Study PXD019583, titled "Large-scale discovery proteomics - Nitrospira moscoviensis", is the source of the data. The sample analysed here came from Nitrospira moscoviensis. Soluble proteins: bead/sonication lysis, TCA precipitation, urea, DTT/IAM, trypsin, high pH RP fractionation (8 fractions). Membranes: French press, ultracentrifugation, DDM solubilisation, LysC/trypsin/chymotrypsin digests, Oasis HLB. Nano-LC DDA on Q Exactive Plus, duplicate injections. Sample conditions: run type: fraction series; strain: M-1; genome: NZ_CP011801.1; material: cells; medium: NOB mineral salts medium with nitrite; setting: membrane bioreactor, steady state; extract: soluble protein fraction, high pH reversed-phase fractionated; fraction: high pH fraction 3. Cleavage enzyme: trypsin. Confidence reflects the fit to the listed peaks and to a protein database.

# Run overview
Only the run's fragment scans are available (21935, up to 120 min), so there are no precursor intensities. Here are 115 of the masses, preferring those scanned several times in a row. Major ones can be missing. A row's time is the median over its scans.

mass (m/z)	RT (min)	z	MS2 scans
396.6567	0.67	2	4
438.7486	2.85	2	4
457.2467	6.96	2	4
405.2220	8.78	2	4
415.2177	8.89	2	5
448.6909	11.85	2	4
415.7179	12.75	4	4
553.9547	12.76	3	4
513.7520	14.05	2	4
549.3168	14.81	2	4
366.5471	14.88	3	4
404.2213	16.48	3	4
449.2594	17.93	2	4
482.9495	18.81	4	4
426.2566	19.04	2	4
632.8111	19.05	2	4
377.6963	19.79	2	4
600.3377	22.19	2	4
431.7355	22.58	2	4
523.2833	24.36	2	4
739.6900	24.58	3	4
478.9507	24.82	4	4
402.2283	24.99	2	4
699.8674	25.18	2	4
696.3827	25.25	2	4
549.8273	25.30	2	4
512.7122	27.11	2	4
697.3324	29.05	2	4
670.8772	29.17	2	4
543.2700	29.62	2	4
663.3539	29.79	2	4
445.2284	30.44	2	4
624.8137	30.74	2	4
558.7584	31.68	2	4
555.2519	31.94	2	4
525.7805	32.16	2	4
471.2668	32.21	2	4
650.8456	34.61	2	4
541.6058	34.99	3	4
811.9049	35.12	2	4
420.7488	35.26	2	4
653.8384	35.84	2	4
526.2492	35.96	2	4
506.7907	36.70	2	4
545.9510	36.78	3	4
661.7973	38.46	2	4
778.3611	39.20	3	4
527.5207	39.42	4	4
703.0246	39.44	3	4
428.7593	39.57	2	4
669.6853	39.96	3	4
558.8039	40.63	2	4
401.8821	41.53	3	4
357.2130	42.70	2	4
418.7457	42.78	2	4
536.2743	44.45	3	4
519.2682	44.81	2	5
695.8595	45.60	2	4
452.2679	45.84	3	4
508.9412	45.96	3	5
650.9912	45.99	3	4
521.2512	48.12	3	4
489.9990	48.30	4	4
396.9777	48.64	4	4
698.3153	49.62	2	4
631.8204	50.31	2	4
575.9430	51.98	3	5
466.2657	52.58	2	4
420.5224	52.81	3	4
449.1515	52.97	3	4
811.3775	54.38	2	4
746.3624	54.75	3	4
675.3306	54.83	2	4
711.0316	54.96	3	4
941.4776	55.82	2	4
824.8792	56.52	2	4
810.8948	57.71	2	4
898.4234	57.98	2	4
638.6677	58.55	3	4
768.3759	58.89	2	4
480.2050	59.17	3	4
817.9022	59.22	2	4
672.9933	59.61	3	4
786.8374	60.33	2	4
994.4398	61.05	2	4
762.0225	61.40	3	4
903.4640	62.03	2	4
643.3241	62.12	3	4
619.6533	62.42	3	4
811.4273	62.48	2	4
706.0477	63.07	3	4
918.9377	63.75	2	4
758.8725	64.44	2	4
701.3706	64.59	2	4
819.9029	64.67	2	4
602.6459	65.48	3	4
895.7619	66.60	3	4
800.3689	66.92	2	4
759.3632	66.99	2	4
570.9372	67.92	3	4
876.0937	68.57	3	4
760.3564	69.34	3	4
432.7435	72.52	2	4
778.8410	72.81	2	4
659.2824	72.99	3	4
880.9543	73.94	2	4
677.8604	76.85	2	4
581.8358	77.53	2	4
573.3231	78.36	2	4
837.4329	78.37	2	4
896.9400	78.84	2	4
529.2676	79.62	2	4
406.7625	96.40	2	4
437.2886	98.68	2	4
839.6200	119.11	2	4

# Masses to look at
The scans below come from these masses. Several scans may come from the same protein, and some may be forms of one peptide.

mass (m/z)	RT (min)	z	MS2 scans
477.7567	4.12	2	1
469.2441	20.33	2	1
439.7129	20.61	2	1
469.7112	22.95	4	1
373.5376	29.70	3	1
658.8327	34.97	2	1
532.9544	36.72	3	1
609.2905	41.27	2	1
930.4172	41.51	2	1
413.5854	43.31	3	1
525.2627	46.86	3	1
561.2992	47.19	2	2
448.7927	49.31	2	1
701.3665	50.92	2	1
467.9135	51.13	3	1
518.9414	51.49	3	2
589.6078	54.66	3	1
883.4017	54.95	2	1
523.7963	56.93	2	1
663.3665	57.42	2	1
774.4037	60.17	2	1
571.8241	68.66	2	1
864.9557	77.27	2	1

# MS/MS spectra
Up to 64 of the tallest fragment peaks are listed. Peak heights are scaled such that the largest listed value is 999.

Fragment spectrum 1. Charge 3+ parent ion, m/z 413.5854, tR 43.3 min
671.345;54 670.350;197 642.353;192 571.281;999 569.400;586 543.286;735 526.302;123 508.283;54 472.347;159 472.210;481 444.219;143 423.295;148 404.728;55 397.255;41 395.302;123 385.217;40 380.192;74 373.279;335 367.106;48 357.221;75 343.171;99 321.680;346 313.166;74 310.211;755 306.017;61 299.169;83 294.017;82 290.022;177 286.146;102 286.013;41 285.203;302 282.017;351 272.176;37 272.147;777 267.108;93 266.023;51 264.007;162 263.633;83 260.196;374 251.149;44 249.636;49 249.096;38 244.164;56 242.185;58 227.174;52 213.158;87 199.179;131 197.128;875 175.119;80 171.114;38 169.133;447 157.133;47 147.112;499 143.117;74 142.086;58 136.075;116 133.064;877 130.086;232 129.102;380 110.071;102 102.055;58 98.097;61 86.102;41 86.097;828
Ranking:
  ADREVVPVLLK (99%)
Protein: Gamma-glutamyl phosphate reductase (proA, A0A0K2GFW8)
Annotated peaks:
671.345;54 [?] 670.350;197 [b(6)] 642.353;192 [a(6)] 571.281;999 [b(5)] 569.400;586 [y(5)] 543.286;735 [a(5)] 526.302;123 [?] 508.283;54 [?] 472.347;159 [y(4)] 472.210;481 [b(4)] 444.219;143 [a(4)] 423.295;148 [PVLL internal] 404.728;55 [?] 397.255;41 [?] 395.302;123 [?] 385.217;40 [REV internal] 380.192;74 [?] 373.279;335 [y(3)] 367.106;48 [?] 357.221;75 [?] 343.171;99 [b(3)] 321.680;346 [?] 313.166;74 [?] 310.211;755 [PVL internal] 306.017;61 [?] 299.169;83 [?] 294.017;82 [?] 290.022;177 [?] 286.146;102 [b(5)++] 286.013;41 [?] 285.203;302 [y(5)++] 282.017;351 [?] 272.176;37 [?] 272.147;777 [?] 267.108;93 [?] 266.023;51 [?] 264.007;162 [?] 263.633;83 [?] 260.196;374 [y(2)] 251.149;44 [?] 249.636;49 [?] 249.096;38 [?] 244.164;56 [?] 242.185;58 [y(2)-H2O] 227.174;52 [?] 213.158;87 [?] 199.179;131 [?] 197.128;875 [?] 175.119;80 [?] 171.114;38 [?] 169.133;447 [?] 157.133;47 [?] 147.112;499 [y(1)] 143.117;74 [?] 142.086;58 [?] 136.075;116 [?] 133.064;877 [?] 130.086;232 [y(1)-NH3] 129.102;380 [y(1)-H2O] 110.071;102 [?] 102.055;58 [immonium E] 98.097;61 [?] 86.102;41 [?] 86.097;828 [immonium L/I]

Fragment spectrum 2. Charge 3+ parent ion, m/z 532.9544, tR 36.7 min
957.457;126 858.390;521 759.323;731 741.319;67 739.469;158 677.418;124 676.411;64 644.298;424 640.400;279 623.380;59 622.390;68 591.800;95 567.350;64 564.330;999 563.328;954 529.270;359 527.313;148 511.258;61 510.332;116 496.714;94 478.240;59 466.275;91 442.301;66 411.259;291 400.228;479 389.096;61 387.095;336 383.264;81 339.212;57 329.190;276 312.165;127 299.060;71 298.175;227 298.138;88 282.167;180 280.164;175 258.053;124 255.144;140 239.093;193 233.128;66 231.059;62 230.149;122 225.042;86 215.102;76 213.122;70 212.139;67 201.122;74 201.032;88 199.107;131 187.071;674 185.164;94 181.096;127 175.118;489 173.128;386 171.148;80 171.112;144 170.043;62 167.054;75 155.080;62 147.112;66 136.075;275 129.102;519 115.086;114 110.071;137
Ranking:
  TKPTVLVVDDEAGPR (98%)
Protein: Putative Response regulator with HD domain (NITMOv2_1447, A0A0K2GAG8)
Annotated peaks:
957.457;126 [y(9)] 858.390;521 [y(8)] 759.323;731 [y(7)] 741.319;67 [y(7)-H2O] 739.469;158 [b(7)] 677.418;124 [?] 676.411;64 [?] 644.298;424 [y(6)] 640.400;279 [b(6)] 623.380;59 [?] 622.390;68 [b(6)-H2O] 591.800;95 [?] 567.350;64 [?] 564.330;999 [?] 563.328;954 [?] 529.270;359 [y(5)] 527.313;148 [b(5)] 511.258;61 [y(5)-H2O] 510.332;116 [?] 496.714;94 [?] 478.240;59 [?] 466.275;91 [?] 442.301;66 [?] 411.259;291 [b(8)-NH3++] 400.228;479 [y(4)] 389.096;61 [?] 387.095;336 [?] 383.264;81 [?] 339.212;57 [?] 329.190;276 [y(3)] 312.165;127 [y(3)-NH3] 299.060;71 [?] 298.175;227 [PTV internal] 298.138;88 [?] 282.167;180 [?] 280.164;175 [PTV-H2O internal] 258.053;124 [?] 255.144;140 [y(2)-NH3] 239.093;193 [?] 233.128;66 [?] 231.059;62 [?] 230.149;122 [b(2)] 225.042;86 [?] 215.102;76 [?] 213.122;70 [b(2)-NH3] 212.139;67 [b(2)-H2O] 201.122;74 [?] 201.032;88 [?] 199.107;131 [?] 187.071;674 [?] 185.164;94 [?] 181.096;127 [?] 175.118;489 [y(1)] 173.128;386 [?] 171.148;80 [?] 171.112;144 [?] 170.043;62 [?] 167.054;75 [?] 155.080;62 [?] 147.112;66 [?] 136.075;275 [?] 129.102;519 [?] 115.086;114 [?] 110.071;137 [?]

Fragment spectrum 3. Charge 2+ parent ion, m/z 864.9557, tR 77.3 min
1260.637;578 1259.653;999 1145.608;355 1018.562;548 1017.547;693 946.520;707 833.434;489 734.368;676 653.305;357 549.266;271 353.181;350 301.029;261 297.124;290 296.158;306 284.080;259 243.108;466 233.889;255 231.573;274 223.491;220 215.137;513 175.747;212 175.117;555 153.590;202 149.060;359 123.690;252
Ranking:
  ELAGVNQALVSEITER (90%)
Protein: Oxygen sensor histidine kinase NreB (NITMOv2_4037, A0A0K2GHM4)
Annotated peaks:
1260.637;578 [?] 1259.653;999 [y(11)] 1145.608;355 [y(10)] 1018.562;548 [?] 1017.547;693 [y(9)] 946.520;707 [y(8)] 833.434;489 [y(7)] 734.368;676 [y(6)] 653.305;357 [?] 549.266;271 [?] 353.181;350 [b(4)-H2O] 301.029;261 [?] 297.124;290 [?] 296.158;306 [b(3)-H2O] 284.080;259 [?] 243.108;466 [NQ internal] 233.889;255 [?] 231.573;274 [?] 223.491;220 [?] 215.137;513 [a(2)] 175.747;212 [?] 175.117;555 [y(1)] 153.590;202 [?] 149.060;359 [?] 123.690;252 [?]

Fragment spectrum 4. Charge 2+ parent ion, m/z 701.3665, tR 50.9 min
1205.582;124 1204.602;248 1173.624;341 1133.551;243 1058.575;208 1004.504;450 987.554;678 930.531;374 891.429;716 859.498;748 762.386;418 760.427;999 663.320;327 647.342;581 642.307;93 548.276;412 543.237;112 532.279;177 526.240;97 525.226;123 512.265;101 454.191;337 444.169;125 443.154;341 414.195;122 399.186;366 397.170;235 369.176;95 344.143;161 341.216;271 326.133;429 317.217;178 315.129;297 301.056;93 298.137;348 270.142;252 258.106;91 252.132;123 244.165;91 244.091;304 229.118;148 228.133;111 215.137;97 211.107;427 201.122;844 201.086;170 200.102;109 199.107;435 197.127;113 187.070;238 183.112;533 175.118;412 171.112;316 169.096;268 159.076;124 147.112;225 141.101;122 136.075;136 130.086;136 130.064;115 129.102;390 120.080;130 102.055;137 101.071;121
Ranking:
  EVDAGAVLVNASTR (99%)
Protein: Gamma-glutamyl phosphate reductase (proA, A0A0K2GFW8)
Annotated peaks:
1205.582;124 [?] 1204.602;248 [?] 1173.624;341 [y(12)] 1133.551;243 [?] 1058.575;208 [?] 1004.504;450 [?] 987.554;678 [y(10)] 930.531;374 [y(9)] 891.429;716 [?] 859.498;748 [y(8)] 762.386;418 [?] 760.427;999 [y(7)] 663.320;327 [?] 647.342;581 [y(6)] 642.307;93 [b(7)] 548.276;412 [y(5)] 543.237;112 [b(6)] 532.279;177 [?] 526.240;97 [?] 525.226;123 [b(6)-H2O] 512.265;101 [?] 454.191;337 [b(5)-H2O] 444.169;125 [?] 443.154;341 [?] 414.195;122 [?] 399.186;366 [?] 397.170;235 [b(4)-H2O] 369.176;95 [?] 344.143;161 [b(3)] 341.216;271 [GAVL internal] 326.133;429 [b(3)-H2O] 317.217;178 [?] 315.129;297 [DAGA internal] 301.056;93 [?] 298.137;348 [?] 270.142;252 [?] 258.106;91 [?] 252.132;123 [?] 244.165;91 [?] 244.091;304 [DAG internal] 229.118;148 [b(2)] 228.133;111 [GAV internal] 215.137;97 [?] 211.107;427 [b(2)-H2O] 201.122;844 [a(2)] 201.086;170 [?] 200.102;109 [AGA internal] 199.107;435 [?] 197.127;113 [?] 187.070;238 [DA internal] 183.112;533 [?] 175.118;412 [y(1)] 171.112;316 [AV internal] 169.096;268 [?] 159.076;124 [AS internal] 147.112;225 [?] 141.101;122 [?] 136.075;136 [?] 130.086;136 [?] 130.064;115 [?] 129.102;390 [?] 120.080;130 [?] 102.055;137 [a(1)] 101.071;121 [?]
Probable second peptide in the scan: TPAEIEVMAQASR (2+, m/z 701.85): b(2) 199.11, b(3) 270.14, b(4) 399.19, b(5) 512.27, y(5) 532.28, y(6) 663.32, y(7) 762.39, y(8) 891.43, y(10) 1133.55

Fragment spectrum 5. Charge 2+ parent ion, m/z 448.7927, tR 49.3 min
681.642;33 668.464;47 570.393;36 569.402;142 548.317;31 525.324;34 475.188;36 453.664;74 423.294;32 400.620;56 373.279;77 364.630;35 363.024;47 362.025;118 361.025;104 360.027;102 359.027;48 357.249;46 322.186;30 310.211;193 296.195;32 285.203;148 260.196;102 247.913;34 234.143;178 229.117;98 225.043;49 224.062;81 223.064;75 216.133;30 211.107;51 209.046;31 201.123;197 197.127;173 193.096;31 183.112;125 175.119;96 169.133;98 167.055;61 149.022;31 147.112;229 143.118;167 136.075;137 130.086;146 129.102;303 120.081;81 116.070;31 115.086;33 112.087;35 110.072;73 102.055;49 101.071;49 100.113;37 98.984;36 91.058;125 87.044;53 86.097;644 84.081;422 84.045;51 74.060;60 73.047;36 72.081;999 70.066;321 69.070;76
Compared with scan 1, the neutral mass is about 342.16 Da lighter. Shared peaks include that scan's y(1), y(2), y(3), y(5) and y(5)++. Shifted by that mass: scan 1's b(5) to 229.12 (b(2) here).
Ranking:
  EVVPVLLK (98%)
Protein: Gamma-glutamyl phosphate reductase (proA, A0A0K2GFW8)
Annotated peaks:
681.642;33 [?] 668.464;47 [y(6)] 570.393;36 [?] 569.402;142 [y(5)] 548.317;31 [?] 525.324;34 [?] 475.188;36 [?] 453.664;74 [?] 423.294;32 [PVLL internal] 400.620;56 [?] 373.279;77 [y(3)] 364.630;35 [?] 363.024;47 [?] 362.025;118 [?] 361.025;104 [?] 360.027;102 [?] 359.027;48 [?] 357.249;46 [?] 322.186;30 [?] 310.211;193 [PVL internal] 296.195;32 [VVP internal] 285.203;148 [y(5)++] 260.196;102 [y(2)] 247.913;34 [?] 234.143;178 [?] 229.117;98 [b(2)] 225.043;49 [?] 224.062;81 [?] 223.064;75 [?] 216.133;30 [?] 211.107;51 [b(2)-H2O] 209.046;31 [?] 201.123;197 [a(2)] 197.127;173 [VP internal] 193.096;31 [?] 183.112;125 [?] 175.119;96 [?] 169.133;98 [VP-CO internal] 167.055;61 [?] 149.022;31 [?] 147.112;229 [y(1)] 143.118;167 [?] 136.075;137 [?] 130.086;146 [y(1)-NH3] 129.102;303 [y(1)-H2O] 120.081;81 [?] 116.070;31 [?] 115.086;33 [?] 112.087;35 [?] 110.072;73 [?] 102.055;49 [a(1)] 101.071;49 [?] 100.113;37 [?] 98.984;36 [?] 91.058;125 [?] 87.044;53 [?] 86.097;644 [immonium L/I] 84.081;422 [immonium K-NH3] 84.045;51 [immonium E-H2O] 74.060;60 [?] 73.047;36 [?] 72.081;999 [immonium V] 70.066;321 [immonium P] 69.070;76 [?]

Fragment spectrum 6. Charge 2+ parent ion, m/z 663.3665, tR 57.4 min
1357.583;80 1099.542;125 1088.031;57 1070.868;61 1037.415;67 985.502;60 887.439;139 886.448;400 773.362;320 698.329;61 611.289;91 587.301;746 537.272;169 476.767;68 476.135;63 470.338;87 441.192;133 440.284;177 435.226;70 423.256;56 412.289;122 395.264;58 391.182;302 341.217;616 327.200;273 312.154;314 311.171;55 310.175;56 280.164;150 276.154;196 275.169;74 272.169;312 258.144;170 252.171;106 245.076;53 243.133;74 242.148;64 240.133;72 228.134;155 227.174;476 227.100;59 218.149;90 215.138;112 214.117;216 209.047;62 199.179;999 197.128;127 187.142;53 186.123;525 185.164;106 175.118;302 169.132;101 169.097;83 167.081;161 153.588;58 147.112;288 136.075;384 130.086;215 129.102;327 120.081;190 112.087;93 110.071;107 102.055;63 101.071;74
Ranking:
  LINVLGEPVDEK (99%)
Protein: ATP synthase subunit beta (atpD, A0A0K2G7Z8)
Annotated peaks:
1357.583;80 [?] 1099.542;125 [?] 1088.031;57 [?] 1070.868;61 [?] 1037.415;67 [?] 985.502;60 [?] 887.439;139 [?] 886.448;400 [y(8)] 773.362;320 [y(7)] 698.329;61 [y(6)-H2O] 611.289;91 [?] 587.301;746 [y(5)] 537.272;169 [?] 476.767;68 [?] 476.135;63 [?] 470.338;87 [?] 441.192;133 [EPVD internal] 440.284;177 [b(4)] 435.226;70 [?] 423.256;56 [b(4)-NH3] 412.289;122 [a(4)] 395.264;58 [?] 391.182;302 [y(3)] 341.217;616 [b(3)] 327.200;273 [INV internal] 312.154;314 [PVD internal] 311.171;55 [?] 310.175;56 [?] 280.164;150 [?] 276.154;196 [y(2)] 275.169;74 [?] 272.169;312 [?] 258.144;170 [y(2)-H2O] 252.171;106 [?] 245.076;53 [DE internal] 243.133;74 [?] 242.148;64 [?] 240.133;72 [?] 228.134;155 [IN internal] 227.174;476 [b(2)] 227.100;59 [EP internal] 218.149;90 [?] 215.138;112 [?] 214.117;216 [NV internal] 209.047;62 [?] 199.179;999 [a(2)] 197.128;127 [PV internal] 187.142;53 [?] 186.123;525 [NV-CO internal] 185.164;106 [?] 175.118;302 [?] 169.132;101 [PV-CO internal] 169.097;83 [?] 167.081;161 [?] 153.588;58 [?] 147.112;288 [y(1)] 136.075;384 [?] 130.086;215 [y(1)-NH3] 129.102;327 [y(1)-H2O] 120.081;190 [?] 112.087;93 [?] 110.071;107 [?] 102.055;63 [immonium E] 101.071;74 [?]

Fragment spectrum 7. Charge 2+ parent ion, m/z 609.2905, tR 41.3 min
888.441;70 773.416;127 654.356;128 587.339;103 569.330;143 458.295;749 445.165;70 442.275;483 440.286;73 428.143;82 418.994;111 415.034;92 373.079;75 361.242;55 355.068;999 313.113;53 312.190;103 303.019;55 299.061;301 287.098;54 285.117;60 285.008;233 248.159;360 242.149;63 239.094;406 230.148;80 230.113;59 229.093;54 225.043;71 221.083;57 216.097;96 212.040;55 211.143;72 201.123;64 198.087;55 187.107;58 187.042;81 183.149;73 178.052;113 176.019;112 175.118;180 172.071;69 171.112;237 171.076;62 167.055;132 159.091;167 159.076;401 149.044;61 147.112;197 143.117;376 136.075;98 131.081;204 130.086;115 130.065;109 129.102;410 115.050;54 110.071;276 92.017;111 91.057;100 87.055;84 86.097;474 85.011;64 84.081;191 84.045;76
Ranking:
  TGGNDWEPLTK (99%)
Protein: Exo-alpha-sialidase (NITMOv2_0447, A0A0K2G7E8)
Annotated peaks:
888.441;70 [y(7)] 773.416;127 [y(6)] 654.356;128 [?] 587.339;103 [y(5)] 569.330;143 [y(5)-H2O] 458.295;749 [y(4)] 445.165;70 [b(5)] 442.275;483 [?] 440.286;73 [y(4)-H2O] 428.143;82 [b(5)-NH3] 418.994;111 [?] 415.034;92 [?] 373.079;75 [?] 361.242;55 [y(3)] 355.068;999 [?] 313.113;53 [b(4)-NH3] 312.190;103 [PLT internal] 303.019;55 [?] 299.061;301 [?] 287.098;54 [GND internal] 285.117;60 [?] 285.008;233 [?] 248.159;360 [y(2)] 242.149;63 [?] 239.094;406 [?] 230.148;80 [y(2)-H2O] 230.113;59 [?] 229.093;54 [GGN internal] 225.043;71 [?] 221.083;57 [?] 216.097;96 [b(3)] 212.040;55 [?] 211.143;72 [?] 201.123;64 [?] 198.087;55 [b(3)-H2O] 187.107;58 [?] 187.042;81 [?] 183.149;73 [?] 178.052;113 [?] 176.019;112 [?] 175.118;180 [?] 172.071;69 [?] 171.112;237 [?] 171.076;62 [?] 167.055;132 [?] 159.091;167 [immonium W] 159.076;401 [b(2)] 149.044;61 [?] 147.112;197 [y(1)] 143.117;376 [?] 136.075;98 [?] 131.081;204 [a(2)] 130.086;115 [y(1)-NH3] 130.065;109 [?] 129.102;410 [y(1)-H2O] 115.050;54 [?] 110.071;276 [?] 92.017;111 [?] 91.057;100 [?] 87.055;84 [immonium N] 86.097;474 [immonium L/I] 85.011;64 [?] 84.081;191 [immonium K-NH3] 84.045;76 [immonium E-H2O]

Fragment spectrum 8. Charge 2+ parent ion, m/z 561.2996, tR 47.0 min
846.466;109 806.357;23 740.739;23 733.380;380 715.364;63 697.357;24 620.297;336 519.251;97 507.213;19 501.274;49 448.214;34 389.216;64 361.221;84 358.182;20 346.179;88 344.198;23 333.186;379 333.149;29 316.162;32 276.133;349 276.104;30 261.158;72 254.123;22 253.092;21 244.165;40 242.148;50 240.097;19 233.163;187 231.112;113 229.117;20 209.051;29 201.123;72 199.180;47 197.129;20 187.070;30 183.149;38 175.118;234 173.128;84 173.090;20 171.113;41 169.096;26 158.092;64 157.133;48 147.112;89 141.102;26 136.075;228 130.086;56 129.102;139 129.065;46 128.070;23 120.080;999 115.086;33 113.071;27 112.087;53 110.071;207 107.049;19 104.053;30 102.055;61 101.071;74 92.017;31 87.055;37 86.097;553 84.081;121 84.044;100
Ranking:
  GAFILTADGTR (99%)
Protein: Exo-alpha-sialidase (NITMOv2_0447, A0A0K2G7E8)
Annotated peaks:
846.466;109 [y(8)] 806.357;23 [?] 740.739;23 [?] 733.380;380 [y(7)] 715.364;63 [y(7)-H2O] 697.357;24 [?] 620.297;336 [y(6)] 519.251;97 [y(5)] 507.213;19 [?] 501.274;49 [?] 448.214;34 [y(4)] 389.216;64 [b(4)] 361.221;84 [a(4)] 358.182;20 [?] 346.179;88 [?] 344.198;23 [?] 333.186;379 [y(3)] 333.149;29 [?] 316.162;32 [y(3)-NH3] 276.133;349 [b(3)] 276.104;30 [?] 261.158;72 [FI internal] 254.123;22 [?] 253.092;21 [?] 244.165;40 [?] 242.148;50 [?] 240.097;19 [?] 233.163;187 [FI-CO internal] 231.112;113 [?] 229.117;20 [?] 209.051;29 [?] 201.123;72 [?] 199.180;47 [?] 197.129;20 [?] 187.070;30 [AD internal] 183.149;38 [?] 175.118;234 [y(1)] 173.128;84 [?] 173.090;20 [TA internal] 171.113;41 [?] 169.096;26 [?] 158.092;64 [y(1)-NH3] 157.133;48 [?] 147.112;89 [?] 141.102;26 [?] 136.075;228 [?] 130.086;56 [?] 129.102;139 [?] 129.065;46 [b(2)] 128.070;23 [?] 120.080;999 [immonium F] 115.086;33 [?] 113.071;27 [?] 112.087;53 [immonium R-NH3] 110.071;207 [?] 107.049;19 [?] 104.053;30 [?] 102.055;61 [?] 101.071;74 [a(2)] 92.017;31 [?] 87.055;37 [?] 86.097;553 [immonium L/I] 84.081;121 [?] 84.044;100 [?]

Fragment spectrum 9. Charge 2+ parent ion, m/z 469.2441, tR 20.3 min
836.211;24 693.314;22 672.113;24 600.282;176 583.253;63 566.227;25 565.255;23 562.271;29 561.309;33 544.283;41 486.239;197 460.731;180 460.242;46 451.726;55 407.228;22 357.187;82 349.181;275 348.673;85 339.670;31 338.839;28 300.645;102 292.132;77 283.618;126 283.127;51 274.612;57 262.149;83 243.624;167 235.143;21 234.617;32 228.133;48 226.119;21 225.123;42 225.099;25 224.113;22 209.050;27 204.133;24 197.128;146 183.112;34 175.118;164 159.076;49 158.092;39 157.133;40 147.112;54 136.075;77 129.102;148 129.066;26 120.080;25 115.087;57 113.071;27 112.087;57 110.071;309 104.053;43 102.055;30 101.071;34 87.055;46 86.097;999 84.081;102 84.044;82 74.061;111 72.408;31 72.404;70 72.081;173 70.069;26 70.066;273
Ranking:
  (-17.03)-QLLNHSSR (99%)
Protein: Putative Response regulator with HD domain (NITMOv2_1447, A0A0K2GAG8)
Annotated peaks:
836.211;24 [?] 693.314;22 [?] 672.113;24 [?] 600.282;176 [y(5)] 583.253;63 [y(5)-NH3] 566.227;25 [?] 565.255;23 [?] 562.271;29 [?] 561.309;33 [?] 544.283;41 [?] 486.239;197 [y(4)] 460.731;180 [parent-NH3++] 460.242;46 [parent-H2O++] 451.726;55 [?] 407.228;22 [?] 357.187;82 [y(6)++] 349.181;275 [y(3)] 348.673;85 [y(6)-NH3++] 339.670;31 [?] 338.839;28 [?] 300.645;102 [y(5)++] 292.132;77 [y(5)-NH3++] 283.618;126 [?] 283.127;51 [?] 274.612;57 [?] 262.149;83 [y(2)] 243.624;167 [y(4)++] 235.143;21 [?] 234.617;32 [y(4)-H2O++] 228.133;48 [LN internal] 226.119;21 [?] 225.123;42 [b(2)] 225.099;25 [HS internal] 224.113;22 [?] 209.050;27 [?] 204.133;24 [?] 197.128;146 [a(2)] 183.112;34 [?] 175.118;164 [y(1)] 159.076;49 [?] 158.092;39 [y(1)-NH3] 157.133;40 [?] 147.112;54 [?] 136.075;77 [?] 129.102;148 [?] 129.066;26 [?] 120.080;25 [?] 115.087;57 [?] 113.071;27 [?] 112.087;57 [immonium R-NH3] 110.071;309 [immonium H] 104.053;43 [?] 102.055;30 [?] 101.071;34 [immonium Q] 87.055;46 [immonium N] 86.097;999 [immonium L/I] 84.081;102 [?] 84.044;82 [a(1)] 74.061;111 [?] 72.408;31 [?] 72.404;70 [?] 72.081;173 [?] 70.069;26 [?] 70.066;273 [?]

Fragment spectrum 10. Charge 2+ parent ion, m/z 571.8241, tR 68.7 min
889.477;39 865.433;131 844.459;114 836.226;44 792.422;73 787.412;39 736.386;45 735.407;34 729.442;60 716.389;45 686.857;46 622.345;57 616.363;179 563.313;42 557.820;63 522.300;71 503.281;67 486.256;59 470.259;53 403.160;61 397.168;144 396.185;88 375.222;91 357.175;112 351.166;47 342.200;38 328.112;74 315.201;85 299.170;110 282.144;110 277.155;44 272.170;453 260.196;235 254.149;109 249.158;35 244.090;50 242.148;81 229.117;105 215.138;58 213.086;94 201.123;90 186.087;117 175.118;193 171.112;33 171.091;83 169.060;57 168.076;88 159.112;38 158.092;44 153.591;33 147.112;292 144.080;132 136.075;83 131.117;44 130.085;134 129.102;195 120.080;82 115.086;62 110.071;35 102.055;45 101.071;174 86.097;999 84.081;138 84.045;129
Ranking:
  QGIDLLQDIK (99%)
Protein: Putative Response regulator with HD domain (NITMOv2_1447, A0A0K2GAG8)
Annotated peaks:
889.477;39 [?] 865.433;131 [b(8)-H2O] 844.459;114 [?] 836.226;44 [?] 792.422;73 [?] 787.412;39 [?] 736.386;45 [?] 735.407;34 [?] 729.442;60 [y(6)] 716.389;45 [?] 686.857;46 [?] 622.345;57 [?] 616.363;179 [y(5)] 563.313;42 [parent-NH3++] 557.820;63 [?] 522.300;71 [?] 503.281;67 [y(4)] 486.256;59 [y(4)-NH3] 470.259;53 [DLLQ internal] 403.160;61 [?] 397.168;144 [b(4)-NH3] 396.185;88 [b(4)-H2O] 375.222;91 [y(3)] 357.175;112 [LQD internal] 351.166;47 [?] 342.200;38 [IDL internal] 328.112;74 [?] 315.201;85 [?] 299.170;110 [b(3)] 282.144;110 [b(3)-NH3] 277.155;44 [?] 272.170;453 [?] 260.196;235 [y(2)] 254.149;109 [?] 249.158;35 [?] 244.090;50 [QD internal] 242.148;81 [LQ internal] 229.117;105 [ID internal] 215.138;58 [?] 213.086;94 [?] 201.123;90 [ID-CO internal] 186.087;117 [b(2)] 175.118;193 [?] 171.112;33 [GI internal] 171.091;83 [?] 169.060;57 [b(2)-NH3] 168.076;88 [b(2)-H2O] 159.112;38 [?] 158.092;44 [a(2)] 153.591;33 [?] 147.112;292 [y(1)] 144.080;132 [?] 136.075;83 [?] 131.117;44 [?] 130.085;134 [y(1)-NH3] 129.102;195 [y(1)-H2O] 120.080;82 [?] 115.086;62 [?] 110.071;35 [?] 102.055;45 [?] 101.071;174 [a(1)] 86.097;999 [immonium L/I] 84.081;138 [immonium K-NH3] 84.045;129 [immonium Q-NH3]

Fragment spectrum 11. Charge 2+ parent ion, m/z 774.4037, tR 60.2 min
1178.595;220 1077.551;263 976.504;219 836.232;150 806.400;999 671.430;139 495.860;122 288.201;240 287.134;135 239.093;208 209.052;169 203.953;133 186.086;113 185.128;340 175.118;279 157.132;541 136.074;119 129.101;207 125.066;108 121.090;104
Ranking:
  AIANTTGIPYEELR (99%)
Protein: Putative Lytic murein transglycosylase (NITMOv2_3778, A0A0K2GH38)
Annotated peaks:
1178.595;220 [y(10)] 1077.551;263 [y(9)] 976.504;219 [y(8)] 836.232;150 [?] 806.400;999 [y(6)] 671.430;139 [?] 495.860;122 [?] 288.201;240 [y(2)] 287.134;135 [ANT internal] 239.093;208 [?] 209.052;169 [?] 203.953;133 [?] 186.086;113 [AN internal] 185.128;340 [b(2)] 175.118;279 [y(1)] 157.132;541 [a(2)] 136.074;119 [immonium Y] 129.101;207 [?] 125.066;108 [?] 121.090;104 [?]

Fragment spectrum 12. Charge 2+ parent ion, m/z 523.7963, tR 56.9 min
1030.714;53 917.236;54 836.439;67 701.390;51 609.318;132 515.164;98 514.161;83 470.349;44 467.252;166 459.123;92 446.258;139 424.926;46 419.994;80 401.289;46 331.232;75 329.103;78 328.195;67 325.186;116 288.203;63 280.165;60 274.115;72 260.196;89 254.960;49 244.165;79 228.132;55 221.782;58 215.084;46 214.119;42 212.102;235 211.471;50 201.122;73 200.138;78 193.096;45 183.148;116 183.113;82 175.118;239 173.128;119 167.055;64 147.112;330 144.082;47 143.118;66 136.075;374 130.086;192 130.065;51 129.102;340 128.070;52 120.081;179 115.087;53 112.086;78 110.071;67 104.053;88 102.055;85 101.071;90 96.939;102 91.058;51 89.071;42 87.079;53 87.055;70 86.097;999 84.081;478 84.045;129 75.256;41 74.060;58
Ranking:
  LPNIYN(+0.98)ALK (99%)
Protein: ATP synthase subunit beta (atpD, A0A0K2G7Z8)
Annotated peaks:
1030.714;53 [?] 917.236;54 [?] 836.439;67 [y(7)] 701.390;51 [?] 609.318;132 [y(5)] 515.164;98 [?] 514.161;83 [?] 470.349;44 [?] 467.252;166 [y(8)++] 459.123;92 [?] 446.258;139 [y(4)] 424.926;46 [?] 419.994;80 [?] 401.289;46 [?] 331.232;75 [y(3)] 329.103;78 [?] 328.195;67 [?] 325.186;116 [b(3)] 288.203;63 [?] 280.165;60 [?] 274.115;72 [?] 260.196;89 [y(2)] 254.960;49 [?] 244.165;79 [?] 228.132;55 [?] 221.782;58 [?] 215.084;46 [?] 214.119;42 [?] 212.102;235 [?] 211.471;50 [?] 201.122;73 [?] 200.138;78 [?] 193.096;45 [?] 183.148;116 [a(2)] 183.113;82 [?] 175.118;239 [?] 173.128;119 [?] 167.055;64 [?] 147.112;330 [y(1)] 144.082;47 [?] 143.118;66 [?] 136.075;374 [immonium Y] 130.086;192 [y(1)-NH3] 130.065;51 [?] 129.102;340 [y(1)-H2O] 128.070;52 [?] 120.081;179 [?] 115.087;53 [?] 112.086;78 [?] 110.071;67 [?] 104.053;88 [?] 102.055;85 [?] 101.071;90 [?] 96.939;102 [?] 91.058;51 [?] 89.071;42 [?] 87.079;53 [?] 87.055;70 [immonium N] 86.097;999 [immonium L/I] 84.081;478 [immonium K-NH3] 84.045;129 [?] 75.256;41 [?] 74.060;58 [?]

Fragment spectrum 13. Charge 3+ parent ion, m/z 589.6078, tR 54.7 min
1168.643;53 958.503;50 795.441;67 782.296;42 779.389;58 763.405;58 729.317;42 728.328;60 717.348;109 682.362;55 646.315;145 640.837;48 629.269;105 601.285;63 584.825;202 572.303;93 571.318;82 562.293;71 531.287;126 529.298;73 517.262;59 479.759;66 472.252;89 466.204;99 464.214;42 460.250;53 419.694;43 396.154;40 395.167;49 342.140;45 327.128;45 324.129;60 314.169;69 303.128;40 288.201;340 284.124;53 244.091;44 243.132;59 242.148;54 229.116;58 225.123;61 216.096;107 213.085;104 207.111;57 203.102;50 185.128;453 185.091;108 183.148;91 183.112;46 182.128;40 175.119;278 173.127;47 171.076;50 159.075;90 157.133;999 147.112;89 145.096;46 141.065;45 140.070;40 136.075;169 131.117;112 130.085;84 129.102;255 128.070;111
Ranking:
  ADHAAYVSSFADAGDLR selected as M+1 (99%)
Protein: Oxygen sensor histidine kinase NreB (NITMOv2_4037, A0A0K2GHM4)
Annotated peaks:
1168.643;53 [?] 958.503;50 [?] 795.441;67 [?] 782.296;42 [?] 779.389;58 [?] 763.405;58 [?] 729.317;42 [?] 728.328;60 [b(7)] 717.348;109 [y(7)] 682.362;55 [?] 646.315;145 [y(6)] 640.837;48 [?] 629.269;105 [b(6)] 601.285;63 [?] 584.825;202 [?] 572.303;93 [?] 571.318;82 [?] 562.293;71 [?] 531.287;126 [y(5)] 529.298;73 [?] 517.262;59 [?] 479.759;66 [?] 472.252;89 [?] 466.204;99 [b(5)] 464.214;42 [?] 460.250;53 [y(4)] 419.694;43 [?] 396.154;40 [?] 395.167;49 [b(4)] 342.140;45 [?] 327.128;45 [?] 324.129;60 [b(3)] 314.169;69 [?] 303.128;40 [?] 288.201;340 [y(2)] 284.124;53 [?] 244.091;44 [DAG internal] 243.132;59 [?] 242.148;54 [?] 229.116;58 [?] 225.123;61 [?] 216.096;107 [?] 213.085;104 [?] 207.111;57 [?] 203.102;50 [?] 185.128;453 [?] 185.091;108 [?] 183.148;91 [?] 183.112;46 [?] 182.128;40 [?] 175.119;278 [y(1)] 173.127;47 [?] 171.076;50 [?] 159.075;90 [a(2)] 157.133;999 [?] 147.112;89 [?] 145.096;46 [?] 141.065;45 [?] 140.070;40 [?] 136.075;169 [immonium Y] 131.117;112 [?] 130.085;84 [?] 129.102;255 [?] 128.070;111 [?]

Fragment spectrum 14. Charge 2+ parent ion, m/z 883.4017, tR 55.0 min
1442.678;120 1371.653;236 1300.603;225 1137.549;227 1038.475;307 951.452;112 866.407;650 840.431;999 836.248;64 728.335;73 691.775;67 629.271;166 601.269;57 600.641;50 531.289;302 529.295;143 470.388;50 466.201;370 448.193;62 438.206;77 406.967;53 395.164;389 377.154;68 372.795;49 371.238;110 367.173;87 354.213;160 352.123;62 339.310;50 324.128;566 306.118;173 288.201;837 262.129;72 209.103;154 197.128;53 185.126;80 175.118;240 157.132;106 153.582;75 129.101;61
Ranking:
  ADHAAYVSSFADAGDLR (90%)
Protein: Oxygen sensor histidine kinase NreB (NITMOv2_4037, A0A0K2GHM4)
Annotated peaks:
1442.678;120 [y(14)] 1371.653;236 [y(13)] 1300.603;225 [y(12)] 1137.549;227 [y(11)] 1038.475;307 [y(10)] 951.452;112 [y(9)] 866.407;650 [?] 840.431;999 [?] 836.248;64 [?] 728.335;73 [b(7)] 691.775;67 [?] 629.271;166 [b(6)] 601.269;57 [a(6)] 600.641;50 [?] 531.289;302 [y(5)] 529.295;143 [?] 470.388;50 [?] 466.201;370 [b(5)] 448.193;62 [b(5)-H2O] 438.206;77 [a(5)] 406.967;53 [?] 395.164;389 [b(4)] 377.154;68 [b(4)-H2O] 372.795;49 [?] 371.238;110 [?] 367.173;87 [a(4)] 354.213;160 [?] 352.123;62 [?] 339.310;50 [?] 324.128;566 [b(3)] 306.118;173 [b(3)-H2O] 288.201;837 [y(2)] 262.129;72 [?] 209.103;154 [HA internal] 197.128;53 [?] 185.126;80 [?] 175.118;240 [y(1)] 157.132;106 [?] 153.582;75 [?] 129.101;61 [?]

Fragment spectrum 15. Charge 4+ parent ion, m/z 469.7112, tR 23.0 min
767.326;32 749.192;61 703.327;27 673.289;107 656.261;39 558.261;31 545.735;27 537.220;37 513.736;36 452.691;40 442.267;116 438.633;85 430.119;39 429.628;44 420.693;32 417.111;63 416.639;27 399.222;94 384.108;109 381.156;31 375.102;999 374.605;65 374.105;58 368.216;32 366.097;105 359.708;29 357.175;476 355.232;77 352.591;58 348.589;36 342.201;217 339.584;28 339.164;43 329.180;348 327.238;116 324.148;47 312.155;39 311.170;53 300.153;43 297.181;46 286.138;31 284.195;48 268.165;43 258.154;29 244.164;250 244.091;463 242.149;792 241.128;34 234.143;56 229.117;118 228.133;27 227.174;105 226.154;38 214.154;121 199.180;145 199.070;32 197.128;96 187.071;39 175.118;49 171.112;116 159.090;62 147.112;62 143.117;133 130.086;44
Ranking:
  TREGNDLWHEM(+15.99)QESK (90%)
Protein: ATP synthase subunit beta (atpD, A0A0K2G7Z8)
Annotated peaks:
767.326;32 [y(6)] 749.192;61 [?] 703.327;27 [y(6)-CH4SO] 673.289;107 [b(6)] 656.261;39 [b(6)-NH3] 558.261;31 [b(5)] 545.735;27 [y(8)++] 537.220;37 [y(8)-NH3++] 513.736;36 [y(8)-CH4SO++] 452.691;40 [y(7)++] 442.267;116 [?] 438.633;85 [?] 430.119;39 [?] 429.628;44 [?] 420.693;32 [y(7)-CH4SO++] 417.111;63 [?] 416.639;27 [?] 399.222;94 [?] 384.108;109 [?] 381.156;31 [?] 375.102;999 [?] 374.605;65 [?] 374.105;58 [?] 368.216;32 [?] 366.097;105 [?] 359.708;29 [?] 357.175;476 [?] 355.232;77 [?] 352.591;58 [?] 348.589;36 [?] 342.201;217 [?] 339.584;28 [?] 339.164;43 [?] 329.180;348 [?] 327.238;116 [?] 324.148;47 [?] 312.155;39 [?] 311.170;53 [?] 300.153;43 [?] 297.181;46 [?] 286.138;31 [?] 284.195;48 [?] 268.165;43 [?] 258.154;29 [b(2)] 244.164;250 [?] 244.091;463 [?] 242.149;792 [?] 241.128;34 [b(2)-NH3] 234.143;56 [y(2)] 229.117;118 [?] 228.133;27 [?] 227.174;105 [?] 226.154;38 [?] 214.154;121 [?] 199.180;145 [?] 199.070;32 [?] 197.128;96 [?] 187.071;39 [?] 175.118;49 [?] 171.112;116 [?] 159.090;62 [immonium W] 147.112;62 [y(1)] 143.117;133 [?] 130.086;44 [y(1)-NH3]

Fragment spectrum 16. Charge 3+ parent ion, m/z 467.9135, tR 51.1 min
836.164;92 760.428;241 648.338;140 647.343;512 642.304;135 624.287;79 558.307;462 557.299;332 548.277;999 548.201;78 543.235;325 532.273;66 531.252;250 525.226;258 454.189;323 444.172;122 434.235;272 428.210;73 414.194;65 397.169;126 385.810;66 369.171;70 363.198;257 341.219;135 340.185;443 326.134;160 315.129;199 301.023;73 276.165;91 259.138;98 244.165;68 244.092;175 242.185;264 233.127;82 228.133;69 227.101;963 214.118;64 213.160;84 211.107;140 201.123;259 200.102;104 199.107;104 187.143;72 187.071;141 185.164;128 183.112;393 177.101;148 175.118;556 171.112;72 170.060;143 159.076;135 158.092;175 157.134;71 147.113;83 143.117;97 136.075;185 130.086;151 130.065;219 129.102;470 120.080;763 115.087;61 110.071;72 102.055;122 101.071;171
Same neutral mass as scan 4, in a different charge state and at about the same time. Shared peaks include that scan's b(6), b(7), y(1), y(5), y(6) and y(7).
Ranking:
  EVDAGAVLVNASTR (99%)
Protein: Gamma-glutamyl phosphate reductase (proA, A0A0K2GFW8)
Annotated peaks:
836.164;92 [?] 760.428;241 [y(7)] 648.338;140 [?] 647.343;512 [y(6)] 642.304;135 [b(7)] 624.287;79 [?] 558.307;462 [?] 557.299;332 [?] 548.277;999 [y(5)] 548.201;78 [?] 543.235;325 [b(6)] 532.273;66 [?] 531.252;250 [y(5)-NH3] 525.226;258 [b(6)-H2O] 454.189;323 [b(5)-H2O] 444.172;122 [?] 434.235;272 [y(4)] 428.210;73 [?] 414.194;65 [?] 397.169;126 [b(4)-H2O] 385.810;66 [?] 369.171;70 [?] 363.198;257 [y(3)] 341.219;135 [GAVL internal] 340.185;443 [?] 326.134;160 [b(3)-H2O] 315.129;199 [DAGA internal] 301.023;73 [?] 276.165;91 [y(2)] 259.138;98 [y(2)-NH3] 244.165;68 [?] 244.092;175 [DAG internal] 242.185;264 [?] 233.127;82 [?] 228.133;69 [GAV internal] 227.101;963 [?] 214.118;64 [VN internal] 213.160;84 [VL internal] 211.107;140 [b(2)-H2O] 201.123;259 [a(2)] 200.102;104 [AGA internal] 199.107;104 [?] 187.143;72 [?] 187.071;141 [DA internal] 185.164;128 [VL-CO internal] 183.112;393 [?] 177.101;148 [?] 175.118;556 [y(1)] 171.112;72 [AV internal] 170.060;143 [?] 159.076;135 [AS internal] 158.092;175 [y(1)-NH3] 157.134;71 [?] 147.113;83 [?] 143.117;97 [AV-CO internal] 136.075;185 [?] 130.086;151 [?] 130.065;219 [?] 129.102;470 [?] 120.080;763 [?] 115.087;61 [?] 110.071;72 [?] 102.055;122 [a(1)] 101.071;171 [?]

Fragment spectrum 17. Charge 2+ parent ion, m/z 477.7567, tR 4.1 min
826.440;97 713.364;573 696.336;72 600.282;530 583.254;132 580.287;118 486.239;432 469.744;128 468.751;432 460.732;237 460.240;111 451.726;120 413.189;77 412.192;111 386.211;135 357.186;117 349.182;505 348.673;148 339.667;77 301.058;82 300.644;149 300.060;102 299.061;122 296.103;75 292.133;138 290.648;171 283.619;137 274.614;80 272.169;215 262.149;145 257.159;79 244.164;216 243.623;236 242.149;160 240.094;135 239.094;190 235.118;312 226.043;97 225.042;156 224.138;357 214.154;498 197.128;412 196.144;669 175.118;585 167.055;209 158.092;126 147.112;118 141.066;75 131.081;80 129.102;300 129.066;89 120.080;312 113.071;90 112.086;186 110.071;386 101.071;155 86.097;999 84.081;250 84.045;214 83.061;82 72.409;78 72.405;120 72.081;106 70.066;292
Relative to scan 9, the neutral mass is about 17.03 Da heavier. Shared peaks include that scan's y(1), y(2), y(3), y(4), y(4)++, y(5), y(5)++ and y(6)++. Moved by the same mass: scan 9's b(2) to 242.15.
Ranking:
  QLLNHSSR (99%)
Protein: Putative Response regulator with HD domain (NITMOv2_1447, A0A0K2GAG8)
Annotated peaks:
826.440;97 [y(7)] 713.364;573 [y(6)] 696.336;72 [y(6)-NH3] 600.282;530 [y(5)] 583.254;132 [y(5)-NH3] 580.287;118 [?] 486.239;432 [y(4)] 469.744;128 [?] 468.751;432 [parent-H2O++] 460.732;237 [?] 460.240;111 [?] 451.726;120 [?] 413.189;77 [?] 412.192;111 [?] 386.211;135 [?] 357.186;117 [y(6)++] 349.182;505 [y(3)] 348.673;148 [y(6)-NH3++] 339.667;77 [?] 301.058;82 [?] 300.644;149 [y(5)++] 300.060;102 [?] 299.061;122 [?] 296.103;75 [?] 292.133;138 [y(5)-NH3++] 290.648;171 [?] 283.619;137 [?] 274.614;80 [?] 272.169;215 [?] 262.149;145 [y(2)] 257.159;79 [?] 244.164;216 [?] 243.623;236 [y(4)++] 242.149;160 [b(2)] 240.094;135 [?] 239.094;190 [?] 235.118;312 [?] 226.043;97 [?] 225.042;156 [?] 224.138;357 [b(2)-H2O] 214.154;498 [a(2)] 197.128;412 [?] 196.144;669 [?] 175.118;585 [y(1)] 167.055;209 [?] 158.092;126 [y(1)-NH3] 147.112;118 [?] 141.066;75 [?] 131.081;80 [?] 129.102;300 [?] 129.066;89 [?] 120.080;312 [?] 113.071;90 [?] 112.086;186 [immonium R-NH3] 110.071;386 [immonium H] 101.071;155 [a(1)] 86.097;999 [immonium L/I] 84.081;250 [?] 84.045;214 [immonium Q-NH3] 83.061;82 [?] 72.409;78 [?] 72.405;120 [?] 72.081;106 [?] 70.066;292 [?]

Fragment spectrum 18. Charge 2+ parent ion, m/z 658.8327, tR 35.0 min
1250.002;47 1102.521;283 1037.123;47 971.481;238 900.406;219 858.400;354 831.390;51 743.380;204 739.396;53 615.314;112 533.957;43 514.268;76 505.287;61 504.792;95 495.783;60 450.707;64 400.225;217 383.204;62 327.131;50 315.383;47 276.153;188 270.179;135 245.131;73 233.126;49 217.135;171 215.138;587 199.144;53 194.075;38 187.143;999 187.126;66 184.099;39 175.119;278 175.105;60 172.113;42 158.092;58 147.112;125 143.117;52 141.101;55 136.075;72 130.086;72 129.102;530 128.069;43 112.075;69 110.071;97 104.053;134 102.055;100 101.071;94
Ranking:
  TIMLDQTNPQR (99%)
Protein: Exo-alpha-sialidase (NITMOv2_0447, A0A0K2G7E8)
Annotated peaks:
1250.002;47 [?] 1102.521;283 [y(9)] 1037.123;47 [?] 971.481;238 [y(8)] 900.406;219 [b(8)-NH3] 858.400;354 [y(7)] 831.390;51 [?] 743.380;204 [y(6)] 739.396;53 [?] 615.314;112 [y(5)] 533.957;43 [?] 514.268;76 [y(4)] 505.287;61 [?] 504.792;95 [?] 495.783;60 [?] 450.707;64 [?] 400.225;217 [y(3)] 383.204;62 [y(3)-NH3] 327.131;50 [?] 315.383;47 [?] 276.153;188 [?] 270.179;135 [?] 245.131;73 [IM internal] 233.126;49 [?] 217.135;171 [IM-CO internal] 215.138;587 [b(2)] 199.144;53 [?] 194.075;38 [?] 187.143;999 [a(2)] 187.126;66 [?] 184.099;39 [?] 175.119;278 [y(1)] 175.105;60 [?] 172.113;42 [?] 158.092;58 [y(1)-NH3] 147.112;125 [?] 143.117;52 [?] 141.101;55 [?] 136.075;72 [?] 130.086;72 [?] 129.102;530 [?] 128.069;43 [?] 112.075;69 [?] 110.071;97 [?] 104.053;134 [immonium M] 102.055;100 [?] 101.071;94 [immonium Q]

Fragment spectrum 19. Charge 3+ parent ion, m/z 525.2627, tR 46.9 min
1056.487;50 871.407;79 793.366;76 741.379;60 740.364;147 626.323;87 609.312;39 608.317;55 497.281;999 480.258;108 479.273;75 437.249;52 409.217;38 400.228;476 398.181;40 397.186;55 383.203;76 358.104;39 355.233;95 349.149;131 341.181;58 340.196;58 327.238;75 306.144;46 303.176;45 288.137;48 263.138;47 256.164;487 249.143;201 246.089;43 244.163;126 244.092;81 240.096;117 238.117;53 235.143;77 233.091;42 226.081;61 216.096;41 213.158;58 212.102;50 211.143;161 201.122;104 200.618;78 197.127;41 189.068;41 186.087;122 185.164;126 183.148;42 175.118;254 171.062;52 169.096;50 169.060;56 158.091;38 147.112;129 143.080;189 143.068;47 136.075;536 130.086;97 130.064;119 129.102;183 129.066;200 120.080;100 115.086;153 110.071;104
Ranking:
  AALVYGQMNEPPGAR (99%)
Protein: ATP synthase subunit beta (atpD, A0A0K2G7Z8)
Annotated peaks:
1056.487;50 [y(10)] 871.407;79 [y(8)] 793.366;76 [?] 741.379;60 [?] 740.364;147 [y(7)] 626.323;87 [y(6)] 609.312;39 [?] 608.317;55 [y(6)-H2O] 497.281;999 [y(5)] 480.258;108 [y(5)-NH3] 479.273;75 [?] 437.249;52 [?] 409.217;38 [?] 400.228;476 [y(4)] 398.181;40 [?] 397.186;55 [?] 383.203;76 [y(4)-NH3] 358.104;39 [?] 355.233;95 [b(4)] 349.149;131 [YGQ internal] 341.181;58 [?] 340.196;58 [?] 327.238;75 [a(4)] 306.144;46 [?] 303.176;45 [y(3)] 288.137;48 [?] 263.138;47 [VY internal] 256.164;487 [b(3)] 249.143;201 [y(5)++] 246.089;43 [MN internal] 244.163;126 [?] 244.092;81 [NE internal] 240.096;117 [?] 238.117;53 [?] 235.143;77 [VY-CO internal] 233.091;42 [?] 226.081;61 [NE-H2O internal] 216.096;41 [NE-CO internal] 213.158;58 [LV internal] 212.102;50 [?] 211.143;161 [?] 201.122;104 [?] 200.618;78 [y(4)++] 197.127;41 [?] 189.068;41 [?] 186.087;122 [GQ internal] 185.164;126 [LV-CO internal] 183.148;42 [?] 175.118;254 [y(1)] 171.062;52 [?] 169.096;50 [?] 169.060;56 [?] 158.091;38 [y(1)-NH3] 147.112;129 [?] 143.080;189 [b(2)] 143.068;47 [?] 136.075;536 [immonium Y] 130.086;97 [?] 130.064;119 [?] 129.102;183 [?] 129.066;200 [GA internal] 120.080;100 [?] 115.086;153 [a(2)] 110.071;104 [?]

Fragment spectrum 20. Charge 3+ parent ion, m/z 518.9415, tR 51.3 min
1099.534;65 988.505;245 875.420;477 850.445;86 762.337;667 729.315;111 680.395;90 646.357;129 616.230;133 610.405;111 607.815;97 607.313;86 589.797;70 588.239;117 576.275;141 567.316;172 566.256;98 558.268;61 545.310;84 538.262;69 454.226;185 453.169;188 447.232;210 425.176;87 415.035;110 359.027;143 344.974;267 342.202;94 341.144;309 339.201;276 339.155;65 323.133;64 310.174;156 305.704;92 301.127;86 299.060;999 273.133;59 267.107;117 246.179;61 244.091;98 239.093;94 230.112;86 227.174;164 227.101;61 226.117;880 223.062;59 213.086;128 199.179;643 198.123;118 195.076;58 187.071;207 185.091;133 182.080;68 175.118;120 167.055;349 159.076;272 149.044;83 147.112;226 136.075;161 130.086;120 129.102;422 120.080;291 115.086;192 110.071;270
Ranking:
  ILDPQIIGEEHYK (99%)
Protein: ATP synthase subunit beta (atpD, A0A0K2G7Z8)
Annotated peaks:
1099.534;65 [y(9)-NH3] 988.505;245 [y(8)] 875.420;477 [y(7)] 850.445;86 [?] 762.337;667 [y(6)] 729.315;111 [?] 680.395;90 [b(6)] 646.357;129 [?] 616.230;133 [?] 610.405;111 [?] 607.815;97 [y(10)++ isotope] 607.313;86 [y(10)++] 589.797;70 [?] 588.239;117 [?] 576.275;141 [y(4)] 567.316;172 [b(5)] 566.256;98 [?] 558.268;61 [y(4)-H2O] 545.310;84 [?] 538.262;69 [?] 454.226;185 [LDPQ internal] 453.169;188 [GEEH internal] 447.232;210 [y(3)] 425.176;87 [?] 415.035;110 [?] 359.027;143 [?] 344.974;267 [?] 342.202;94 [b(3)] 341.144;309 [DPQ internal] 339.201;276 [PQI internal] 339.155;65 [?] 323.133;64 [?] 310.174;156 [y(2)] 305.704;92 [?] 301.127;86 [?] 299.060;999 [?] 273.133;59 [?] 267.107;117 [?] 246.179;61 [?] 244.091;98 [?] 239.093;94 [?] 230.112;86 [?] 227.174;164 [b(2)] 227.101;61 [?] 226.117;880 [?] 223.062;59 [?] 213.086;128 [?] 199.179;643 [a(2)] 198.123;118 [?] 195.076;58 [?] 187.071;207 [?] 185.091;133 [?] 182.080;68 [?] 175.118;120 [?] 167.055;349 [?] 159.076;272 [?] 149.044;83 [?] 147.112;226 [y(1)] 136.075;161 [immonium Y] 130.086;120 [y(1)-NH3] 129.102;422 [y(1)-H2O] 120.080;291 [?] 115.086;192 [?] 110.071;270 [immonium H]
Probable second peptide in the scan: DAGFTGPLMK (2+, m/z 518.76): b(2) 187.07, b(3) 244.09, y(5) 545.31, y(6) 646.36, y(8) 850.45

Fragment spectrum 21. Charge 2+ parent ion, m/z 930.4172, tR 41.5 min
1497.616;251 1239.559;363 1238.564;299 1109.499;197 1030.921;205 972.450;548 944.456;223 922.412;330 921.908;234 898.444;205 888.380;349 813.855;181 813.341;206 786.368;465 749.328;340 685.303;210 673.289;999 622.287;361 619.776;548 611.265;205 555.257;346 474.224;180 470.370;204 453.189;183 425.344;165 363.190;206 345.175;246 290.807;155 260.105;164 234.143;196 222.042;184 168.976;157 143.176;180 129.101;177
Ranking:
  TREGNDLWHEMQESK (99%)
Protein: ATP synthase subunit beta (atpD, A0A0K2G7Z8)
Annotated peaks:
1497.616;251 [?] 1239.559;363 [b(10) isotope] 1238.564;299 [b(10)] 1109.499;197 [b(9)] 1030.921;205 [?] 972.450;548 [b(8)] 944.456;223 [a(8)] 922.412;330 [parent-NH3++ isotope] 921.908;234 [parent-NH3++] 898.444;205 [?] 888.380;349 [y(7)] 813.855;181 [b(13)++] 813.341;206 [?] 786.368;465 [b(7)] 749.328;340 [b(12)++] 685.303;210 [b(11)++] 673.289;999 [b(6)] 622.287;361 [y(5)] 619.776;548 [b(10)++] 611.265;205 [b(10)-NH3++] 555.257;346 [b(9)++] 474.224;180 [y(4)-NH3] 470.370;204 [?] 453.189;183 [WHE internal] 425.344;165 [?] 363.190;206 [y(3)] 345.175;246 [y(3)-H2O] 290.807;155 [?] 260.105;164 [MQ internal] 234.143;196 [y(2)] 222.042;184 [?] 168.976;157 [?] 143.176;180 [?] 129.101;177 [y(1)-H2O]

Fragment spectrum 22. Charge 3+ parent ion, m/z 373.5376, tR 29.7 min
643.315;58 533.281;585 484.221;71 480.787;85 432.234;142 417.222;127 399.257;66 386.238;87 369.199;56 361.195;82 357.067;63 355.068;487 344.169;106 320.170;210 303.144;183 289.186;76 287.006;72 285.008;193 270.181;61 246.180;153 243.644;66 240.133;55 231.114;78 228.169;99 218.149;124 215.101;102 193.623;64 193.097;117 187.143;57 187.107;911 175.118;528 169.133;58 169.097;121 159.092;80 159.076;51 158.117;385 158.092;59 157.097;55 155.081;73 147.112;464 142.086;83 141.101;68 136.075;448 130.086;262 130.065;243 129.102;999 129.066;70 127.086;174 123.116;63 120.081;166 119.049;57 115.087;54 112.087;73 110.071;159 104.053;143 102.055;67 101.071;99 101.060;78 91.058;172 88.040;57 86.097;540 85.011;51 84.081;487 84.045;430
Ranking:
  YRPPEMVVK (99%)
Protein: Radical SAM superfamily protein (NITMOv2_0499, A0A0K2G7N6)
Annotated peaks:
643.315;58 [b(5)] 533.281;585 [?] 484.221;71 [?] 480.787;85 [?] 432.234;142 [?] 417.222;127 [b(3)] 399.257;66 [?] 386.238;87 [?] 369.199;56 [?] 361.195;82 [?] 357.067;63 [?] 355.068;487 [?] 344.169;106 [?] 320.170;210 [b(2)] 303.144;183 [b(2)-NH3] 289.186;76 [?] 287.006;72 [?] 285.008;193 [?] 270.181;61 [?] 246.180;153 [y(2)] 243.644;66 [?] 240.133;55 [?] 231.114;78 [?] 228.169;99 [y(2)-H2O] 218.149;124 [?] 215.101;102 [?] 193.623;64 [?] 193.097;117 [?] 187.143;57 [?] 187.107;911 [?] 175.118;528 [?] 169.133;58 [?] 169.097;121 [?] 159.092;80 [?] 159.076;51 [?] 158.117;385 [?] 158.092;59 [?] 157.097;55 [?] 155.081;73 [?] 147.112;464 [y(1)] 142.086;83 [?] 141.101;68 [?] 136.075;448 [immonium Y] 130.086;262 [y(1)-NH3] 130.065;243 [?] 129.102;999 [y(1)-H2O] 129.066;70 [?] 127.086;174 [?] 123.116;63 [?] 120.081;166 [?] 119.049;57 [?] 115.087;54 [?] 112.087;73 [immonium R-NH3] 110.071;159 [?] 104.053;143 [immonium M] 102.055;67 [immonium E] 101.071;99 [?] 101.060;78 [?] 91.058;172 [?] 88.040;57 [?] 86.097;540 [?] 85.011;51 [?] 84.081;487 [immonium K-NH3] 84.045;430 [immonium E-H2O]

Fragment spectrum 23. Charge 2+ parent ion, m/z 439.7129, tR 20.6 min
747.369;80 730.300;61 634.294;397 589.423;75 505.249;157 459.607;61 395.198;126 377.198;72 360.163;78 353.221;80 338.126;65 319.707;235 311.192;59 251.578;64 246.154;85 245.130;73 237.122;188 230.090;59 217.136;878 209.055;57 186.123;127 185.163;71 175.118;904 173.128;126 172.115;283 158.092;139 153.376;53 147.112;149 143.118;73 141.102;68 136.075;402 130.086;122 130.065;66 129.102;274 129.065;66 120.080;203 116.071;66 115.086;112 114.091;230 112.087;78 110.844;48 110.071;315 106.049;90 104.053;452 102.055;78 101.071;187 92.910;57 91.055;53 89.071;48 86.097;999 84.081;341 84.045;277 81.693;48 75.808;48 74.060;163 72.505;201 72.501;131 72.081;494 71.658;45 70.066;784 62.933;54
Ranking:
  MIEQMAR (99%)
Protein: Polynucleotide adenylyltransferase region (NITMOv2_3747, A0A0K2GGP4)
Annotated peaks:
747.369;80 [y(6)] 730.300;61 [?] 634.294;397 [y(5)] 589.423;75 [?] 505.249;157 [y(4)] 459.607;61 [?] 395.198;126 [?] 377.198;72 [y(3)] 360.163;78 [y(3)-NH3] 353.221;80 [?] 338.126;65 [?] 319.707;235 [?] 311.192;59 [?] 251.578;64 [?] 246.154;85 [y(2)] 245.130;73 [b(2)] 237.122;188 [?] 230.090;59 [?] 217.136;878 [a(2)] 209.055;57 [?] 186.123;127 [?] 185.163;71 [?] 175.118;904 [y(1)] 173.128;126 [?] 172.115;283 [?] 158.092;139 [y(1)-NH3] 153.376;53 [?] 147.112;149 [?] 143.118;73 [?] 141.102;68 [?] 136.075;402 [?] 130.086;122 [?] 130.065;66 [?] 129.102;274 [?] 129.065;66 [?] 120.080;203 [?] 116.071;66 [?] 115.086;112 [?] 114.091;230 [?] 112.087;78 [immonium R-NH3] 110.844;48 [?] 110.071;315 [?] 106.049;90 [?] 104.053;452 [immonium M] 102.055;78 [immonium E] 101.071;187 [immonium Q] 92.910;57 [?] 91.055;53 [?] 89.071;48 [?] 86.097;999 [immonium L/I] 84.081;341 [?] 84.045;277 [immonium E-H2O] 81.693;48 [?] 75.808;48 [?] 74.060;163 [?] 72.505;201 [?] 72.501;131 [?] 72.081;494 [?] 71.658;45 [?] 70.066;784 [?] 62.933;54 [?]

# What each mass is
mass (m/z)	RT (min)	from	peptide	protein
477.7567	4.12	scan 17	QLLNHSSR	Putative Response regulator with HD domain (A0A0K2GAG8)
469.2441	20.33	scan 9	(-17.03)-QLLNHSSR	Putative Response regulator with HD domain (A0A0K2GAG8)
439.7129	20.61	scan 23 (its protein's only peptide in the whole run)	MIEQMAR	Polynucleotide adenylyltransferase region (A0A0K2GGP4) (rests on one peptide)
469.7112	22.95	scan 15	TREGNDLWHEM(+15.99)QESK	atpD
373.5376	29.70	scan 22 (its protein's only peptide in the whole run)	YRPPEMVVK	Radical SAM superfamily protein (A0A0K2G7N6) (rests on one peptide)
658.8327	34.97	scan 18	TIMLDQTNPQR	Exo-alpha-sialidase (A0A0K2G7E8)
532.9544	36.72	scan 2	TKPTVLVVDDEAGPR	Putative Response regulator with HD domain (A0A0K2GAG8)
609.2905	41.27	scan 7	TGGNDWEPLTK	Exo-alpha-sialidase (A0A0K2G7E8)
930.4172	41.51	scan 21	TREGNDLWHEMQESK	atpD
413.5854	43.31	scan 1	ADREVVPVLLK	proA
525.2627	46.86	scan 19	AALVYGQMNEPPGAR	atpD
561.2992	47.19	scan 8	GAFILTADGTR	Exo-alpha-sialidase (A0A0K2G7E8)
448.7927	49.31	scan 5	EVVPVLLK	proA
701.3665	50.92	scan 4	EVDAGAVLVNASTR	proA
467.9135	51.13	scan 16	EVDAGAVLVNASTR	proA
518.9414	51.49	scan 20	ILDPQIIGEEHYK	atpD
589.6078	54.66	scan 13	ADHAAYVSSFADAGDLR selected as M+1	Oxygen sensor histidine kinase NreB (A0A0K2GHM4)
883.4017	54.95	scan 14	ADHAAYVSSFADAGDLR	Oxygen sensor histidine kinase NreB (A0A0K2GHM4)
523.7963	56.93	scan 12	LPNIYN(+0.98)ALK	atpD
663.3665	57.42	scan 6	LINVLGEPVDEK	atpD
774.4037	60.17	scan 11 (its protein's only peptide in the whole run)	AIANTTGIPYEELR	Putative Lytic murein transglycosylase (A0A0K2GH38) (rests on one peptide)
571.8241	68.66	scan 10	QGIDLLQDIK	Putative Response regulator with HD domain (A0A0K2GAG8)
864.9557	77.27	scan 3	ELAGVNQALVSEITER	Oxygen sensor histidine kinase NreB (A0A0K2GHM4)

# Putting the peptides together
- Scans 1, 4, 5 and 16: 3 peptides of Gamma-glutamyl phosphate reductase (proA, A0A0K2GFW8). These scans cover residues 203-213 and 378-391 of its 437 residues.
- Scans 2, 9, 10 and 17: 3 peptides of Putative Response regulator with HD domain (NITMOv2_1447, A0A0K2GAG8). These scans cover residues 9-23, 67-76 and 196-203 of its 380 residues.
- Scans 3, 13 and 14: 2 peptides of Oxygen sensor histidine kinase NreB (NITMOv2_4037, A0A0K2GHM4). These scans cover residues 128-143 and 210-226 of its 504 residues.
- Scans 6, 12, 15, 19, 20 and 21: 5 peptides of ATP synthase subunit beta (atpD, A0A0K2G7Z8). These scans cover residues 23-31, 96-107, 192-206, 218-232 and 360-372 of its 480 residues.
- Scans 7, 8 and 18: 3 peptides of Exo-alpha-sialidase (NITMOv2_0447, A0A0K2G7E8). These scans cover residues 13-23, 185-195 and 320-330 of its 393 residues.